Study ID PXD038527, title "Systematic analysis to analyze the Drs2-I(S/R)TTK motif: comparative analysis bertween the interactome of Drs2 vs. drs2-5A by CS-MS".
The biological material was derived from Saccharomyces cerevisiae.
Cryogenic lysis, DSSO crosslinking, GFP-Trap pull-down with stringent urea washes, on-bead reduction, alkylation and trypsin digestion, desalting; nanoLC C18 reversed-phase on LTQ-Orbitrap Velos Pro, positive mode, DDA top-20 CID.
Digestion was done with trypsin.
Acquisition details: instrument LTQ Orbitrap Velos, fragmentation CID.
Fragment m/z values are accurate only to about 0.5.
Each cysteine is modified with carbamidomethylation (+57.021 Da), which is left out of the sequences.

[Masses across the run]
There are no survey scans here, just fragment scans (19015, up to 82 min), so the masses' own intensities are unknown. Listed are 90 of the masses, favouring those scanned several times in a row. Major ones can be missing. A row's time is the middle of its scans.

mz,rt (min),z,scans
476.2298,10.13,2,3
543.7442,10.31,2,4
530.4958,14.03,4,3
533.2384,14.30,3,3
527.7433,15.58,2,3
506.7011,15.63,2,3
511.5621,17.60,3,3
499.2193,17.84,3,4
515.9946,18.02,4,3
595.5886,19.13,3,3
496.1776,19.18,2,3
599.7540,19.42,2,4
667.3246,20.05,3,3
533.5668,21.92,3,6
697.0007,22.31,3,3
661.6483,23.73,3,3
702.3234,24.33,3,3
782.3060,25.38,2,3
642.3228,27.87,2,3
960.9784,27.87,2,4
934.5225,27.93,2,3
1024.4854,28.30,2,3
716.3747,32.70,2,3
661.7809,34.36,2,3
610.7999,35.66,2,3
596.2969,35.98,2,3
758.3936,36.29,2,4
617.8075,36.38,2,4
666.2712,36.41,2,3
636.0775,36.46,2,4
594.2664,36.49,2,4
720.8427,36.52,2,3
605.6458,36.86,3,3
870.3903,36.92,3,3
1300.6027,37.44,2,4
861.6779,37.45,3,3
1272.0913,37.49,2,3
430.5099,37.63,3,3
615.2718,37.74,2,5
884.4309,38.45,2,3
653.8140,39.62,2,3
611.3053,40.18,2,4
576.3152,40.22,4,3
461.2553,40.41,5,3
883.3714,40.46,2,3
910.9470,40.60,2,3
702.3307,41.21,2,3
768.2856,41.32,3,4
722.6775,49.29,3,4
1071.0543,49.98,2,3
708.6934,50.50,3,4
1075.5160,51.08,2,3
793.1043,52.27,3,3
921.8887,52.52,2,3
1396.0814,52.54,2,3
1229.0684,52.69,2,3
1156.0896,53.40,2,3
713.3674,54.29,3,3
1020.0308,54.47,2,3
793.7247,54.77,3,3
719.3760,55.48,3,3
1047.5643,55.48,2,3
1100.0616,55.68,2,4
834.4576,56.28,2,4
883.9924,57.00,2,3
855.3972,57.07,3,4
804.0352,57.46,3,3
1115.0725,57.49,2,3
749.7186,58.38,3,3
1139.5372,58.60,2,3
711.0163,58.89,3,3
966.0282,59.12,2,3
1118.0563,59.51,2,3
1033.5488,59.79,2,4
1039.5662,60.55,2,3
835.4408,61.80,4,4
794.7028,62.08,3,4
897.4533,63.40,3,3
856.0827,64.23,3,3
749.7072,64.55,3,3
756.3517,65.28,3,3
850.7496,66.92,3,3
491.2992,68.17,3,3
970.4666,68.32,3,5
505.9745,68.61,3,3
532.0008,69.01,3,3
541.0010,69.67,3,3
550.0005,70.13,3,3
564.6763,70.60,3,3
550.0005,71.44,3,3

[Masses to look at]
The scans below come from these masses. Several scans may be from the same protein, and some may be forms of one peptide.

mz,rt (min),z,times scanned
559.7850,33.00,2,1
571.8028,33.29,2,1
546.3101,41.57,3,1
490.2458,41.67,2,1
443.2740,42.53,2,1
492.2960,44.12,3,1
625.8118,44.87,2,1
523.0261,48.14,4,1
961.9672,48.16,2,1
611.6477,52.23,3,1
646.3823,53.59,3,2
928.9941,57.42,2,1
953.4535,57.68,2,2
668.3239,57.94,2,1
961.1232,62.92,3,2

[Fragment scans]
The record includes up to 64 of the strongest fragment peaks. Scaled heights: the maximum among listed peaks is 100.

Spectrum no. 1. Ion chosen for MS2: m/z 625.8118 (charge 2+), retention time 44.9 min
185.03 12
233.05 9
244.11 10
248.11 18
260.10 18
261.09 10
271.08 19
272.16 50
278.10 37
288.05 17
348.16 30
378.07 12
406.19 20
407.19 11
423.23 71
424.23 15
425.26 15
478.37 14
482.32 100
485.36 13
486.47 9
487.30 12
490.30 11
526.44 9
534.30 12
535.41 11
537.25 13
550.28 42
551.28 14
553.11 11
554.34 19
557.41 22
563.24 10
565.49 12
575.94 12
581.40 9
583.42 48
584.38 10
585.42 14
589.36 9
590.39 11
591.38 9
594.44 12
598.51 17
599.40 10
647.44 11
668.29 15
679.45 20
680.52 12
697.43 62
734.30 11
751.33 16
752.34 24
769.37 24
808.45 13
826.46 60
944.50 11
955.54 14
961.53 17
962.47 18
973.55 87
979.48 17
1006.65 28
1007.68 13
Peaks accounted for:
* 482.32 = y4
* 973.55 = y8
* 697.43 = y6
* 826.46 = y7
* 272.16 = y2
* 583.42 = y5
* 278.10 = b2
* 752.34 = b6-NH3
* 769.37 = b6
* 679.45 = y6-H2O
* 554.34 = b4
* 962.47 = b8-NH3
* 260.10 = b2-H2O
* 979.48 = b8
* 961.53 = b8-H2O
* 751.33 = b6-H2O
* 425.26 = b3
* 668.29 = b5
* 955.54 = y8-H2O
* 808.45 = y7-H2O
* 537.25 = b4-NH3
* 487.30 = y8++
* 584.38 = y5 M+1
Possible sequences:
#1 YNFENTPIPR: 99%

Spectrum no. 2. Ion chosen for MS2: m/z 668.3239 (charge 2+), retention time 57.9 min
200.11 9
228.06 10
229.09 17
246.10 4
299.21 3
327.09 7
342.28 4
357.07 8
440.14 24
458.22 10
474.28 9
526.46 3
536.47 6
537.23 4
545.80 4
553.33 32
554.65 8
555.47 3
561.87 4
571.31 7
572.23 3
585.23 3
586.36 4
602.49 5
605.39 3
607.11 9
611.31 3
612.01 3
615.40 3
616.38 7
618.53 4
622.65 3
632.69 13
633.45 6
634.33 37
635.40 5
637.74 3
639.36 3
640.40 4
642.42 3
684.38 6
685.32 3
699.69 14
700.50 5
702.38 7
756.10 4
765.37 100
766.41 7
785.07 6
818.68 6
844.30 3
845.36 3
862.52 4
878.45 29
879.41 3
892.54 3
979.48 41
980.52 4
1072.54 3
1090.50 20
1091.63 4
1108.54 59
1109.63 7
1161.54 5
Peaks accounted for:
* 765.37 = y6
* 1108.54 = y9
* 979.48 = y8
* 634.33 = y5
* 553.33 = b5-H2O
* 878.45 = y7
* 440.14 = b4-H2O
* 1090.50 = b9
* 229.09 = y2-NH3
* 458.22 = b4
* 228.06 = b2
* 200.11 = a2
* 474.28 = y4
* 357.07 = b3
* 766.41 = y6 M+1
* 1109.63 = y9 M+1
* 571.31 = b5
* 616.38 = y5-H2O
* 702.38 = b6
* 684.38 = b6-H2O
* 1161.54 = b10
* 635.40 = y5 M+1
* 980.52 = y8 M+1
* 862.52 = b7
* 1091.63 = b9 M+1
* 246.10 = y2
* 342.28 = y3-NH3
* 611.31 = y10++
* 845.36 = b7-NH3
* 572.23 = b5 M+1
* 1072.54 = b9-H2O
* 879.41 = y7 M+1
* 844.30 = b7-H2O
Possible sequences:
#1 NIETIMCDIAR: 99%

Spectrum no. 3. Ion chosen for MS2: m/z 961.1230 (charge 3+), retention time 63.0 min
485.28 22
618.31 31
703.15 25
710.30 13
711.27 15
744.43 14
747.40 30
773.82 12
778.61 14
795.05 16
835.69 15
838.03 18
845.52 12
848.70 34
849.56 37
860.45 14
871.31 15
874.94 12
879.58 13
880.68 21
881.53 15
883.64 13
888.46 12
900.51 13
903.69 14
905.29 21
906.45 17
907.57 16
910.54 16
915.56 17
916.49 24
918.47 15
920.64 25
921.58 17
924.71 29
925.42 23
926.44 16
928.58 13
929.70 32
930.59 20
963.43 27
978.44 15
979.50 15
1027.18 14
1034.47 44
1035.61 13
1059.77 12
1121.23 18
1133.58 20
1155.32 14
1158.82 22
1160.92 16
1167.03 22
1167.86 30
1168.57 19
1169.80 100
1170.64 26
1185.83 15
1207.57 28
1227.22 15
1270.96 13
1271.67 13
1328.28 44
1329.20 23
Peaks accounted for:
* 1169.80 = y21++
* 1034.47 = y9
* 1328.28 = y24++
* 618.31 = y5
* 747.40 = y6
* 924.71 = b17++
* 1207.57 = b11
* 925.42 = b9-H2O
* 1133.58 = y10
* 1121.23 = y20++
* 838.03 = y15++
* 1227.22 = y22++
* 860.45 = y7
* 1027.18 = y18++
* 1035.61 = y9 M+1
* 874.94 = b16++
* 773.82 = b14++
Possible sequences:
#1 ILDSDPTSNEIPLESDVSSLESLENR plus a sodium ion in place of a proton (+21.982 Da), site not determined: 40%

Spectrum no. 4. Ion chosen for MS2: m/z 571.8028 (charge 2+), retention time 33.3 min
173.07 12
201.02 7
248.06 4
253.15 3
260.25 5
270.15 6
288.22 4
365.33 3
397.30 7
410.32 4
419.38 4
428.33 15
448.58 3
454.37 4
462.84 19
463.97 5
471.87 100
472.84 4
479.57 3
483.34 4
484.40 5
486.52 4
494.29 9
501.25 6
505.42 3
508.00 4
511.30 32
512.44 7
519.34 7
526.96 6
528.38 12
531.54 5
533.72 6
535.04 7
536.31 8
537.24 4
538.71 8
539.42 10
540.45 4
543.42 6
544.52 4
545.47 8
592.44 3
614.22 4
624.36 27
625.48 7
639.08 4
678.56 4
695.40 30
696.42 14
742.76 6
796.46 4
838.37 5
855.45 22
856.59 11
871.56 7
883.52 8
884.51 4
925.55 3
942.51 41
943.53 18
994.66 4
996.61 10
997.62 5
Peaks accounted for:
* 471.87 = y8++
* 942.51 = y8
* 511.30 = y4
* 695.40 = y6
* 624.36 = y5
* 855.45 = y7
* 462.84 = y8-H2O++
* 943.53 = y8 M+1
* 428.33 = y7++
* 696.42 = y6 M+1
* 173.07 = a2
* 528.38 = y9++
* 856.59 = y7 M+1
* 996.61 = b9
* 494.29 = y4-NH3
* 883.52 = b8
* 625.48 = y5 M+1
* 512.44 = y4 M+1
* 397.30 = y3
* 501.25 = b5-H2O
* 270.15 = b3-H2O
* 997.62 = b9 M+1
* 288.22 = b3
* 884.51 = b8 M+1
* 614.22 = b6-H2O
* 925.55 = y8-NH3
Possible sequences:
#1 SLSCAINHIK: 99%

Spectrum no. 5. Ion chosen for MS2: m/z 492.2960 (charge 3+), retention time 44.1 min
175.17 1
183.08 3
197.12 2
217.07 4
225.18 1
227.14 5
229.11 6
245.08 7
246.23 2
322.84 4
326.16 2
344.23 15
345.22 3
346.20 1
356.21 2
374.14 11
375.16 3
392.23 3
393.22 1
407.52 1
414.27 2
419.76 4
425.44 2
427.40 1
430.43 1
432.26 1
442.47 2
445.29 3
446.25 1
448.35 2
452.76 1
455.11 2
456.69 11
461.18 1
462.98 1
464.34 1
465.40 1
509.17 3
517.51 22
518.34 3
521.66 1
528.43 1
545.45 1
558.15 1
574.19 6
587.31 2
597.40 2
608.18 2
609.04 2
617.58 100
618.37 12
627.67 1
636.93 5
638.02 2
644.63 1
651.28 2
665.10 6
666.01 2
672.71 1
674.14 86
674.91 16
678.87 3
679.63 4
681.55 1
Peaks accounted for:
* 617.58 = y10++
* 674.14 = y11++
* 517.51 = y8++
* 456.69 = b8-H2O++
* 442.47 = b4
Possible sequences:
#1 KLSIPYEVTLRR: 99%

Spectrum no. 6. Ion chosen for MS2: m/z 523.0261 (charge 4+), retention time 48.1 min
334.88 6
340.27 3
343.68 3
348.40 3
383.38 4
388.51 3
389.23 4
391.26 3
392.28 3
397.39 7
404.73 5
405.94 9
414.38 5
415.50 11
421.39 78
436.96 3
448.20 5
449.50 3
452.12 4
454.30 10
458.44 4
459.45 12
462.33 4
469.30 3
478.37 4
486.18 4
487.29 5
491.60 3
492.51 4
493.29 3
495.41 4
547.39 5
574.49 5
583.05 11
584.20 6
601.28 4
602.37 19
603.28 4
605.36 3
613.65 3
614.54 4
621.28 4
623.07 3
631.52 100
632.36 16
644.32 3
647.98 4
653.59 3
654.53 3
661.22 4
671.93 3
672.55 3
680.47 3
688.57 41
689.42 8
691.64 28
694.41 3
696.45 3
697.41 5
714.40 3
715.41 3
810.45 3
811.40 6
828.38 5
Peaks accounted for:
* 631.52 = y10++
* 421.39 = y10+++
* 688.57 = y11++
* 459.45 = y11+++
* 583.05 = y9++ or b10-H2O++
* 454.30 = y7++ or b8-H2O++
* 405.94 = b7-H2O++
* 547.39 = y4
* 828.38 = b7
* 601.28 = b5
* 486.18 = b4
* 714.40 = b6
Possible sequences:
#1 QKTQDINPQEVFNPFKR: 99%

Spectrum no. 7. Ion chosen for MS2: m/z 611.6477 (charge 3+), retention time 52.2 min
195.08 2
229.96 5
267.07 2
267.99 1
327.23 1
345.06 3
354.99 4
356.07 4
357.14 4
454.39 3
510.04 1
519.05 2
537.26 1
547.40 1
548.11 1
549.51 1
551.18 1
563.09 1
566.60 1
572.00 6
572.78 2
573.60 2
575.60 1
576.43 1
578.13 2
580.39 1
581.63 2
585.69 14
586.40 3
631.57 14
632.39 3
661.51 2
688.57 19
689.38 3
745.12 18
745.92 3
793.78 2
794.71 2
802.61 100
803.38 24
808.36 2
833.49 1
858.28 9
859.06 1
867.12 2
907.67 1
Against scan 6, this peptide measures about 256.15 Da lighter. Recurring here: that scan's y10++ and y11++. Shifted by that mass: scan 6's b4 to 229.96 (b2 here), b5 to 345.06 (b3 here).
Peaks accounted for:
* 802.61 = y13++
* 688.57 = y11++
* 745.12 = y12++
* 631.57 = y10++
* 229.96 = b2
* 345.06 = b3
* 454.39 = y7++
Possible sequences:
#1 TQDINPQEVFNPFKR: 99%

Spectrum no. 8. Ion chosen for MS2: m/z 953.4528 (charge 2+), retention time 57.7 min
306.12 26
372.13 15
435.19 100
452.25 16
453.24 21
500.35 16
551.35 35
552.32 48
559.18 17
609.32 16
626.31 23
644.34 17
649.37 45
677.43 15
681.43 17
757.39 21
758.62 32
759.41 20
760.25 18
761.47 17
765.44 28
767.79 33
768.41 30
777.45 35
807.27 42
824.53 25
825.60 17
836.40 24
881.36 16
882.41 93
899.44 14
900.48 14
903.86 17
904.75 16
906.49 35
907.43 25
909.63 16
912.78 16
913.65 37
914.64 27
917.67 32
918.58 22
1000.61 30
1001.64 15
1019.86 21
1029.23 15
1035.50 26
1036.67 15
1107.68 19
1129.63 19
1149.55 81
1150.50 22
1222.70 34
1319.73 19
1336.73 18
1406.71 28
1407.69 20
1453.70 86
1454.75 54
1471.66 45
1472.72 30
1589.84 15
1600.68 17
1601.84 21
Peaks accounted for:
* 435.19 = y3
* 1453.70 = b13-H2O
* 1149.55 = y9
* 1454.75 = b13-H2O M+1
* 1471.66 = b13
* 649.37 = y5
* 777.45 = y6
* 906.49 = y7
* 767.79 = y13++
* 1000.61 = b9
* 1472.72 = b13 M+1
* 1406.71 = y12
* 1035.50 = y8
* 306.12 = y2
* 824.53 = y14++
* 907.43 = y7 M+1
* 626.31 = b6-H2O
* 1150.50 = y9 M+1
* 757.39 = b7
* 1601.84 = b14 M+1
* 1407.69 = y12 M+1
* 1319.73 = y11
* 1129.63 = b10
* 644.34 = b6
* 1600.68 = b14
* 500.35 = b4
* 372.13 = b3
* 1001.64 = b9 M+1
* 1036.67 = y8 M+1
Possible sequences:
#1 (pyro)-QFIQSGLNEEQTIEMR: 99%

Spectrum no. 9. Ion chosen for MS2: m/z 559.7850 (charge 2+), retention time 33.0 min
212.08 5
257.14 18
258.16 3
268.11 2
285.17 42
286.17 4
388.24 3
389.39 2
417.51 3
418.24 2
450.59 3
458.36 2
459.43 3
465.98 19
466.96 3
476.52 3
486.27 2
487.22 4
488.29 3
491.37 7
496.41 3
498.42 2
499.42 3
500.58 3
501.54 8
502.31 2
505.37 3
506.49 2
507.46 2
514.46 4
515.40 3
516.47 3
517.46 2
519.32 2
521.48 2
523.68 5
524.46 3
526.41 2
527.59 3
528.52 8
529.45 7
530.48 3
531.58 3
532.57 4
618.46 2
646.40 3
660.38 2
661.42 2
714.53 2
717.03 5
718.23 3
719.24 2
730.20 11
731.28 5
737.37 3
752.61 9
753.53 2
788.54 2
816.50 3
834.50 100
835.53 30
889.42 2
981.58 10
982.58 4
Peaks accounted for:
* 834.50 = y8
* 285.17 = b2
* 835.53 = y8 M+1
* 257.14 = a2
* 981.58 = y9
* 487.22 = y5
* 982.58 = y9 M+1
* 737.37 = y7
* 388.24 = y4
* 816.50 = y8-H2O
* 788.54 = b7
Possible sequences:
#1 HFPSYVGPSK: 99%

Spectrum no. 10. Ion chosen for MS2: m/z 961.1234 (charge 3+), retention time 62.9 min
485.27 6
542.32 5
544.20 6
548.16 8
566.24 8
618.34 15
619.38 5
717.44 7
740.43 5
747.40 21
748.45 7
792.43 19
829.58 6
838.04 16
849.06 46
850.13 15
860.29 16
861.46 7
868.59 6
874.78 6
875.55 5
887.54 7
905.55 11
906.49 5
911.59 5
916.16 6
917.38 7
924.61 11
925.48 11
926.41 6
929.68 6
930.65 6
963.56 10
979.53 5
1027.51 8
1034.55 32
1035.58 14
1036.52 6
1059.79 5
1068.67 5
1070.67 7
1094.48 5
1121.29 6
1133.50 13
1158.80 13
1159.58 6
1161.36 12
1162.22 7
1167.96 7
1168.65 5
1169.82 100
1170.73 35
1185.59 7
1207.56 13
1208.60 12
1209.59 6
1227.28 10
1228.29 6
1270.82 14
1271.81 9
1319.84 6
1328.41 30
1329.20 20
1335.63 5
Peaks accounted for:
* 1169.82 = y21++
* 1034.55 = y9
* 1328.41 = y24++
* 747.40 = y6
* 838.04 = y15++
* 618.34 = y5
* 1035.58 = y9 M+1
* 1270.82 = y23++
* 1207.56 = b11
* 1133.50 = y10
* 1208.60 = b11 M+1
* 925.48 = b9-H2O
* 924.61 = b17++
* 1227.28 = y22++
* 1070.67 = y19++
* 748.45 = y6 M+1
* 1121.29 = y20++
* 544.20 = b5
* 1335.63 = y12
* 619.38 = y5 M+1
* 1094.48 = b10
Possible sequences:
#1 ILDSDPTSNEIPLESDVSSLESLENR with a sodium ion in place of a proton (+21.982 Da); the site is not settled: 90%

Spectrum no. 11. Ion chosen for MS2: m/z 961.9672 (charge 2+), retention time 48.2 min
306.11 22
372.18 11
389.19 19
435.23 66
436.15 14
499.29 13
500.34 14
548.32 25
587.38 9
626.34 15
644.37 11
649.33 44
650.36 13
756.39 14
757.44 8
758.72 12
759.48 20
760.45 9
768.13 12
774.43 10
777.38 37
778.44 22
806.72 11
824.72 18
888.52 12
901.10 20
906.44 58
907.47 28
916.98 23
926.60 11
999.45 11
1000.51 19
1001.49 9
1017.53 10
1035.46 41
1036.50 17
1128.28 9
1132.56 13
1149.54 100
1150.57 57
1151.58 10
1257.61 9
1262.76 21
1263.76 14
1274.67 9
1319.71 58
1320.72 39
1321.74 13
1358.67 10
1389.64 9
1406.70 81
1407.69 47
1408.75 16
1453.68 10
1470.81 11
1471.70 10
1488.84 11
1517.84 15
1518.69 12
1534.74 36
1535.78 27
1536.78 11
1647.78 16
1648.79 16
Relative to scan 8, this peptide measures about 17.03 Da heavier. Recurring here: that scan's y6, y7, y8, y9, y11, y12, y13++ and y14++. Moved by the same mass: scan 8's b3 to 389.19, b7 to 774.43, b9 to 1017.53, b13 to 1488.84.
Peaks accounted for:
* 1149.54 = y9
* 1406.70 = y12
* 435.23 = y3
* 906.44 = y7
* 1319.71 = y11
* 1150.57 = y9 M+1
* 1407.69 = y12 M+1
* 649.33 = y5
* 1035.46 = y8
* 1320.72 = y11 M+1
* 777.38 = y6
* 1534.74 = y13
* 907.47 = y7 M+1
* 1535.78 = y13 M+1
* 548.32 = y4
* 306.11 = y2
* 778.44 = y6 M+1
* 1262.76 = y10
* 1000.51 = b9-NH3
* 389.19 = b3
* 824.72 = y14++
* 1036.50 = y8 M+1
* 1648.79 = y14 M+1
* 1647.78 = y14
* 1263.76 = y10 M+1
* 500.34 = b4-NH3
* 756.39 = b7-H2O
* 436.15 = y3 M+1
* 499.29 = b4-H2O
* 650.36 = y5 M+1
* 768.13 = y13++
* 888.52 = b8
* 372.18 = b3-NH3
* 644.37 = b6-NH3
* 1488.84 = b13
* 999.45 = b9-H2O
* 1470.81 = b13-H2O
* 1358.67 = b12-NH3
* 1017.53 = b9
* 774.43 = b7
* 1257.61 = b11-NH3
* 1274.67 = b11
* 1001.49 = b9-NH3 M+1
* 587.38 = b5-NH3
* 1389.64 = y12-NH3
Possible sequences:
#1 QFIQSGLNEEQTIEMR: 99%

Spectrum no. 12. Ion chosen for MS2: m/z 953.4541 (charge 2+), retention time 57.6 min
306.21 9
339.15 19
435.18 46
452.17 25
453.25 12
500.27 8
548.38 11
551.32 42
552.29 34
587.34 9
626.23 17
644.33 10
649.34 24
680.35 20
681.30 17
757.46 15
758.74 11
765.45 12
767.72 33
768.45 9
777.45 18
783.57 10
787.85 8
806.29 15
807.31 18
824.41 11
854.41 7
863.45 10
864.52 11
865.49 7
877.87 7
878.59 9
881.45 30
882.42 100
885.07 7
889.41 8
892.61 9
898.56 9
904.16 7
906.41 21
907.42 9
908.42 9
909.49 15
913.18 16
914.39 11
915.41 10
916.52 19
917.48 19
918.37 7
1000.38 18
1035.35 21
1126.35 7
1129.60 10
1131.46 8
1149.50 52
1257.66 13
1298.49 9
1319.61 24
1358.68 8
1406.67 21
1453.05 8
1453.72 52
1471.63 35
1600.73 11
The same precursor as scan 8 and at about the same time. Shared peaks include scan 8's y6, y7, y8, y9, y11, y12, y13++ and y14++.
Peaks accounted for:
* 1453.72 = b13-H2O
* 1149.50 = y9
* 435.18 = y3
* 1471.63 = b13
* 767.72 = y13++
* 1319.61 = y11
* 649.34 = y5
* 906.41 = y7
* 1406.67 = y12
* 1035.35 = y8
* 777.45 = y6
* 1000.38 = b9
* 626.23 = b6-H2O
* 757.46 = b7
* 1257.66 = b11
* 548.38 = y4
* 824.41 = y14++
* 1600.73 = b14
* 1129.60 = b10
* 644.33 = b6
* 587.34 = b5
* 306.21 = y2
* 907.42 = y7 M+1
* 889.41 = y7-NH3
* 1131.46 = y9-H2O
* 1358.68 = b12
* 500.27 = b4
* 854.41 = b8-NH3
Possible sequences:
#1 (pyro)-QFIQSGLNEEQTIEMR: 99%

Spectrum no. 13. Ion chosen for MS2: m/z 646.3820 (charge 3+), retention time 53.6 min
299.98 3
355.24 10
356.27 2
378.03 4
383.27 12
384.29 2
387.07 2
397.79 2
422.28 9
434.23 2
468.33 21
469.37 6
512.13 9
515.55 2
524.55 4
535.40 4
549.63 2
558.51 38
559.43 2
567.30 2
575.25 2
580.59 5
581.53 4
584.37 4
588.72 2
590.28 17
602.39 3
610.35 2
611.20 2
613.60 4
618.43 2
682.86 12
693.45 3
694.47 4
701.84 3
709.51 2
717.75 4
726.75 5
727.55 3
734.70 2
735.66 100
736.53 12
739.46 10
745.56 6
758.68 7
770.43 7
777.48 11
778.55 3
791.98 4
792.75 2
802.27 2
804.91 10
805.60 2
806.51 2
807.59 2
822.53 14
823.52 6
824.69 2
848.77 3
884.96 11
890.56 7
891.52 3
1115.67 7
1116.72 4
Peaks accounted for:
* 735.66 = y13++
* 558.51 = y10++
* 468.33 = b4
* 822.53 = b7
* 777.48 = y7
* 355.24 = b3
* 422.28 = y4
* 758.68 = b13++
* 890.56 = y8
* 1115.67 = y10
* 823.52 = b7 M+1
* 469.37 = b4 M+1
* 694.47 = b6
* 535.40 = y5
* 791.98 = y14++
* 1116.72 = y10 M+1
* 891.52 = y8 M+1
* 778.55 = y7 M+1
* 356.27 = b3 M+1
Possible sequences:
#1 IKILPEQPQLELLSTSK: 99%

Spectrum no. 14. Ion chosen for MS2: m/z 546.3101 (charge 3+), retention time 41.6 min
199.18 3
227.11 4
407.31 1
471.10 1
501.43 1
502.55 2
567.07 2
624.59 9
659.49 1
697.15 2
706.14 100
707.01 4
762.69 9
Peaks accounted for:
* 706.14 = y13++
* 624.59 = y12++
* 762.69 = y14++
* 227.11 = b2
* 199.18 = a2
* 567.07 = y11++
* 697.15 = y13-H2O++
Possible sequences:
#1 ILYN(deam)GSLTKPISTTK: 70%

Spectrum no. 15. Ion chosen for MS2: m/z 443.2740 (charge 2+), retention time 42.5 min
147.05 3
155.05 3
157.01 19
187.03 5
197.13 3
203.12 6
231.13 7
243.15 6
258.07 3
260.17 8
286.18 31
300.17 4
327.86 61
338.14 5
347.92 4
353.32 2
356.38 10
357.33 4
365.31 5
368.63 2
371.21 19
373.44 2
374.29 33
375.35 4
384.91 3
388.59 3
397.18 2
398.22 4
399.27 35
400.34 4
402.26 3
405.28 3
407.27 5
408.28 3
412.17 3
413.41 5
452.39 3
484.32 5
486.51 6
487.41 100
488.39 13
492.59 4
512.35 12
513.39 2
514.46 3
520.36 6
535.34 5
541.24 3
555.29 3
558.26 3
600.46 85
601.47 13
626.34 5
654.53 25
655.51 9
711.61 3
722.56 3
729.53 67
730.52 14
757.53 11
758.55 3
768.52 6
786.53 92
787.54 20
Peaks accounted for:
* 487.41 = y4
* 786.53 = y7
* 600.46 = y5
* 729.53 = y6
* 399.27 = b4
* 374.29 = y3
* 286.18 = b3
* 787.54 = y7 M+1
* 157.01 = b2
* 730.52 = y6 M+1
* 488.39 = y4 M+1
* 601.47 = y5 M+1
* 512.35 = b5
* 356.38 = y6-H2O++ or y3-H2O
* 260.17 = y2
* 768.52 = y7-H2O
* 626.34 = b6
* 484.32 = a5
* 375.35 = y3 M+1
* 400.34 = b4 M+1
* 513.39 = b5 M+1
Possible sequences:
#1 VGEIINLK: 99%

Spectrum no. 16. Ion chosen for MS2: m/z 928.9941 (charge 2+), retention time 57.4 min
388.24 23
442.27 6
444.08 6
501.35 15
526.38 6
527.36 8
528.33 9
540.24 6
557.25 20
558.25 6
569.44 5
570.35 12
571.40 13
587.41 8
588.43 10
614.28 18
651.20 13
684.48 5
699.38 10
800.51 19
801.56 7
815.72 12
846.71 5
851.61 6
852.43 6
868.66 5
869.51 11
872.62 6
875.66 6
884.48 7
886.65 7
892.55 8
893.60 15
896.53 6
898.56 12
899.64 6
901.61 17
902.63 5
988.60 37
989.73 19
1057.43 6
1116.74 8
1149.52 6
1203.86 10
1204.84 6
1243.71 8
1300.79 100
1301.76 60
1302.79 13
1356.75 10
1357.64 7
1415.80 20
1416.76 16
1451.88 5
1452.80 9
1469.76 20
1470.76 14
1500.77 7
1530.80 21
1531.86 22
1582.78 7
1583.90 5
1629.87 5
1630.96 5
Peaks accounted for:
* 1300.79 = y11
* 1301.76 = y11 M+1
* 988.60 = y8
* 388.24 = y3
* 1531.86 = y13 M+1
* 1530.80 = y13
* 1415.80 = y12
* 557.25 = b5
* 1469.76 = b13
* 989.73 = y8 M+1
* 800.51 = y6
* 901.61 = y7
* 1416.76 = y12 M+1
* 501.35 = y4
* 1470.76 = b13 M+1
* 651.20 = y11++
* 815.72 = y14++
* 869.51 = b8
* 1203.86 = y10
* 1356.75 = b12
* 699.38 = y12-H2O++
* 1452.80 = b13-NH3
* 1243.71 = b11
* 1116.74 = y9
* 1357.64 = b12 M+1
* 801.56 = y6 M+1
* 1582.78 = b14
* 884.48 = y7-NH3
* 872.62 = y15++
* 852.43 = b8-NH3
* 442.27 = b4
* 540.24 = b5-NH3
* 1204.84 = y10 M+1
* 1057.43 = b10
* 558.25 = b5 M+1
* 1629.87 = y14
* 902.63 = y7 M+1
* 1583.90 = b14 M+1
* 1451.88 = b13-H2O
* 1630.96 = y14 M+1
Possible sequences:
#1 INVDDPSQSTWLILQK: 99%

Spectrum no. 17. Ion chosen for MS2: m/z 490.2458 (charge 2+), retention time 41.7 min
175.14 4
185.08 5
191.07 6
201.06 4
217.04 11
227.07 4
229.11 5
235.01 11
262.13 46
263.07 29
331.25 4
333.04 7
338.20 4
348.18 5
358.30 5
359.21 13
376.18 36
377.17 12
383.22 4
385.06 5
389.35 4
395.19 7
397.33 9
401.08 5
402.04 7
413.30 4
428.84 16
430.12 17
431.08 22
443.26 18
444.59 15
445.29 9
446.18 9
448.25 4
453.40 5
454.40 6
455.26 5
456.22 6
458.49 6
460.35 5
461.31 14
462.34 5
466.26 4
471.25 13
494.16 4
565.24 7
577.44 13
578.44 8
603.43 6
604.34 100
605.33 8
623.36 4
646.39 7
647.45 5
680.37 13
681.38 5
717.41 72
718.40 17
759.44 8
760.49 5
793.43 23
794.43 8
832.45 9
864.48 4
Peaks accounted for:
* 604.34 = y5
* 717.41 = y6
* 262.13 = y2
* 376.18 = b3
* 263.07 = b2
* 461.31 = a4
* 471.25 = b4-H2O
* 377.17 = y3
* 235.01 = a2
* 832.45 = y7
* 605.33 = y5 M+1
* 603.43 = b5
* 348.18 = a3
* 358.30 = b3-H2O
* 175.14 = y1
Possible sequences:
#1 FDIINDSR: 99%

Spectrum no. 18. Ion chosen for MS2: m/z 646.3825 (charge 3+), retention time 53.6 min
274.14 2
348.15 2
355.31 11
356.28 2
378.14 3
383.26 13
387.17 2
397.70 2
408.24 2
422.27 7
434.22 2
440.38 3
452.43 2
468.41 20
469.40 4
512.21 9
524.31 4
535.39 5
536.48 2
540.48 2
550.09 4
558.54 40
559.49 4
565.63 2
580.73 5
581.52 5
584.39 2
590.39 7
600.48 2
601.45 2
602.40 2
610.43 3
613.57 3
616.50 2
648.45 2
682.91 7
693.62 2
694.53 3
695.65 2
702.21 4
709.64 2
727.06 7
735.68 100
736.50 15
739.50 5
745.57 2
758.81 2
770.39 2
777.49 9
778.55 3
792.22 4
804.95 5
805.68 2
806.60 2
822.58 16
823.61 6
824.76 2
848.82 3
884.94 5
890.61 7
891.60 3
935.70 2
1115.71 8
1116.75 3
The same precursor as scan 13 and at about the same time. The peaks in common include scan 13's y4, y5, y7, y8, y10, y10++, y13++ and y14++.
Peaks accounted for:
* 735.68 = y13++
* 558.54 = y10++
* 468.41 = b4
* 822.58 = b7
* 355.31 = b3
* 777.49 = y7
* 1115.71 = y10
* 422.27 = y4
* 890.61 = y8
* 823.61 = b7 M+1
* 535.39 = y5
* 469.40 = b4 M+1
* 792.22 = y14++
* 702.21 = b12++
* 1116.75 = y10 M+1
* 891.60 = y8 M+1
* 778.55 = y7 M+1
* 694.53 = b6
* 440.38 = a4
* 356.28 = b3 M+1
* 536.48 = y5 M+1
* 648.45 = y6
Possible sequences:
#1 IKILPEQPQLELLSTSK: 99%

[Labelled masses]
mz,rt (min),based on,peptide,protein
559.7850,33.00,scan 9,HFPSYVGPSK,TRS120
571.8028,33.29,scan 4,SLSCAINHIK,TRS120
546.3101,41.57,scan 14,ILYN(deam)GSLTKPISTTK (uncertain),"TRS120, if the peptide is right"
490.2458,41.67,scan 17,FDIINDSR,TRS120
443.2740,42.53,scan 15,VGEIINLK,TRS120
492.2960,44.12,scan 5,KLSIPYEVTLRR,TRS120
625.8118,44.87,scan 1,YNFENTPIPR,TRS120
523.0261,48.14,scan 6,QKTQDINPQEVFNPFKR,TRS120
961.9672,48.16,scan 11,QFIQSGLNEEQTIEMR,TRS120
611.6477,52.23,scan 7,TQDINPQEVFNPFKR,TRS120
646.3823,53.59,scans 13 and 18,IKILPEQPQLELLSTSK,TRS120
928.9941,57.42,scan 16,INVDDPSQSTWLILQK,TRS120
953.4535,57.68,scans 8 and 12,(pyro)-QFIQSGLNEEQTIEMR,TRS120
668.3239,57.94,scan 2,NIETIMCDIAR,TRS120
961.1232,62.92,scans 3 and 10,ILDSDPTSNEIPLESDVSSLESLENR with a sodium ion in place of a proton (+21.982 Da); the site is not settled,TRS120

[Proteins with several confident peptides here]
- Scans 1, 2, 4, 5, 6, 7, 8, 9, 10, 11, 12, 13, 15, 16, 17 and 18: 13 peptides of Trafficking protein particle complex II-specific subunit 120 (TRS120, Q04183). These scans cover residues 6-15, 156-166, 574-589, 662-704, 813-820, 841-857, 881-890, 982-993, 1088-1097, 1103-1118 and 1184-1191 of its 1289 residues. Scans 3 and 14 may belong here too.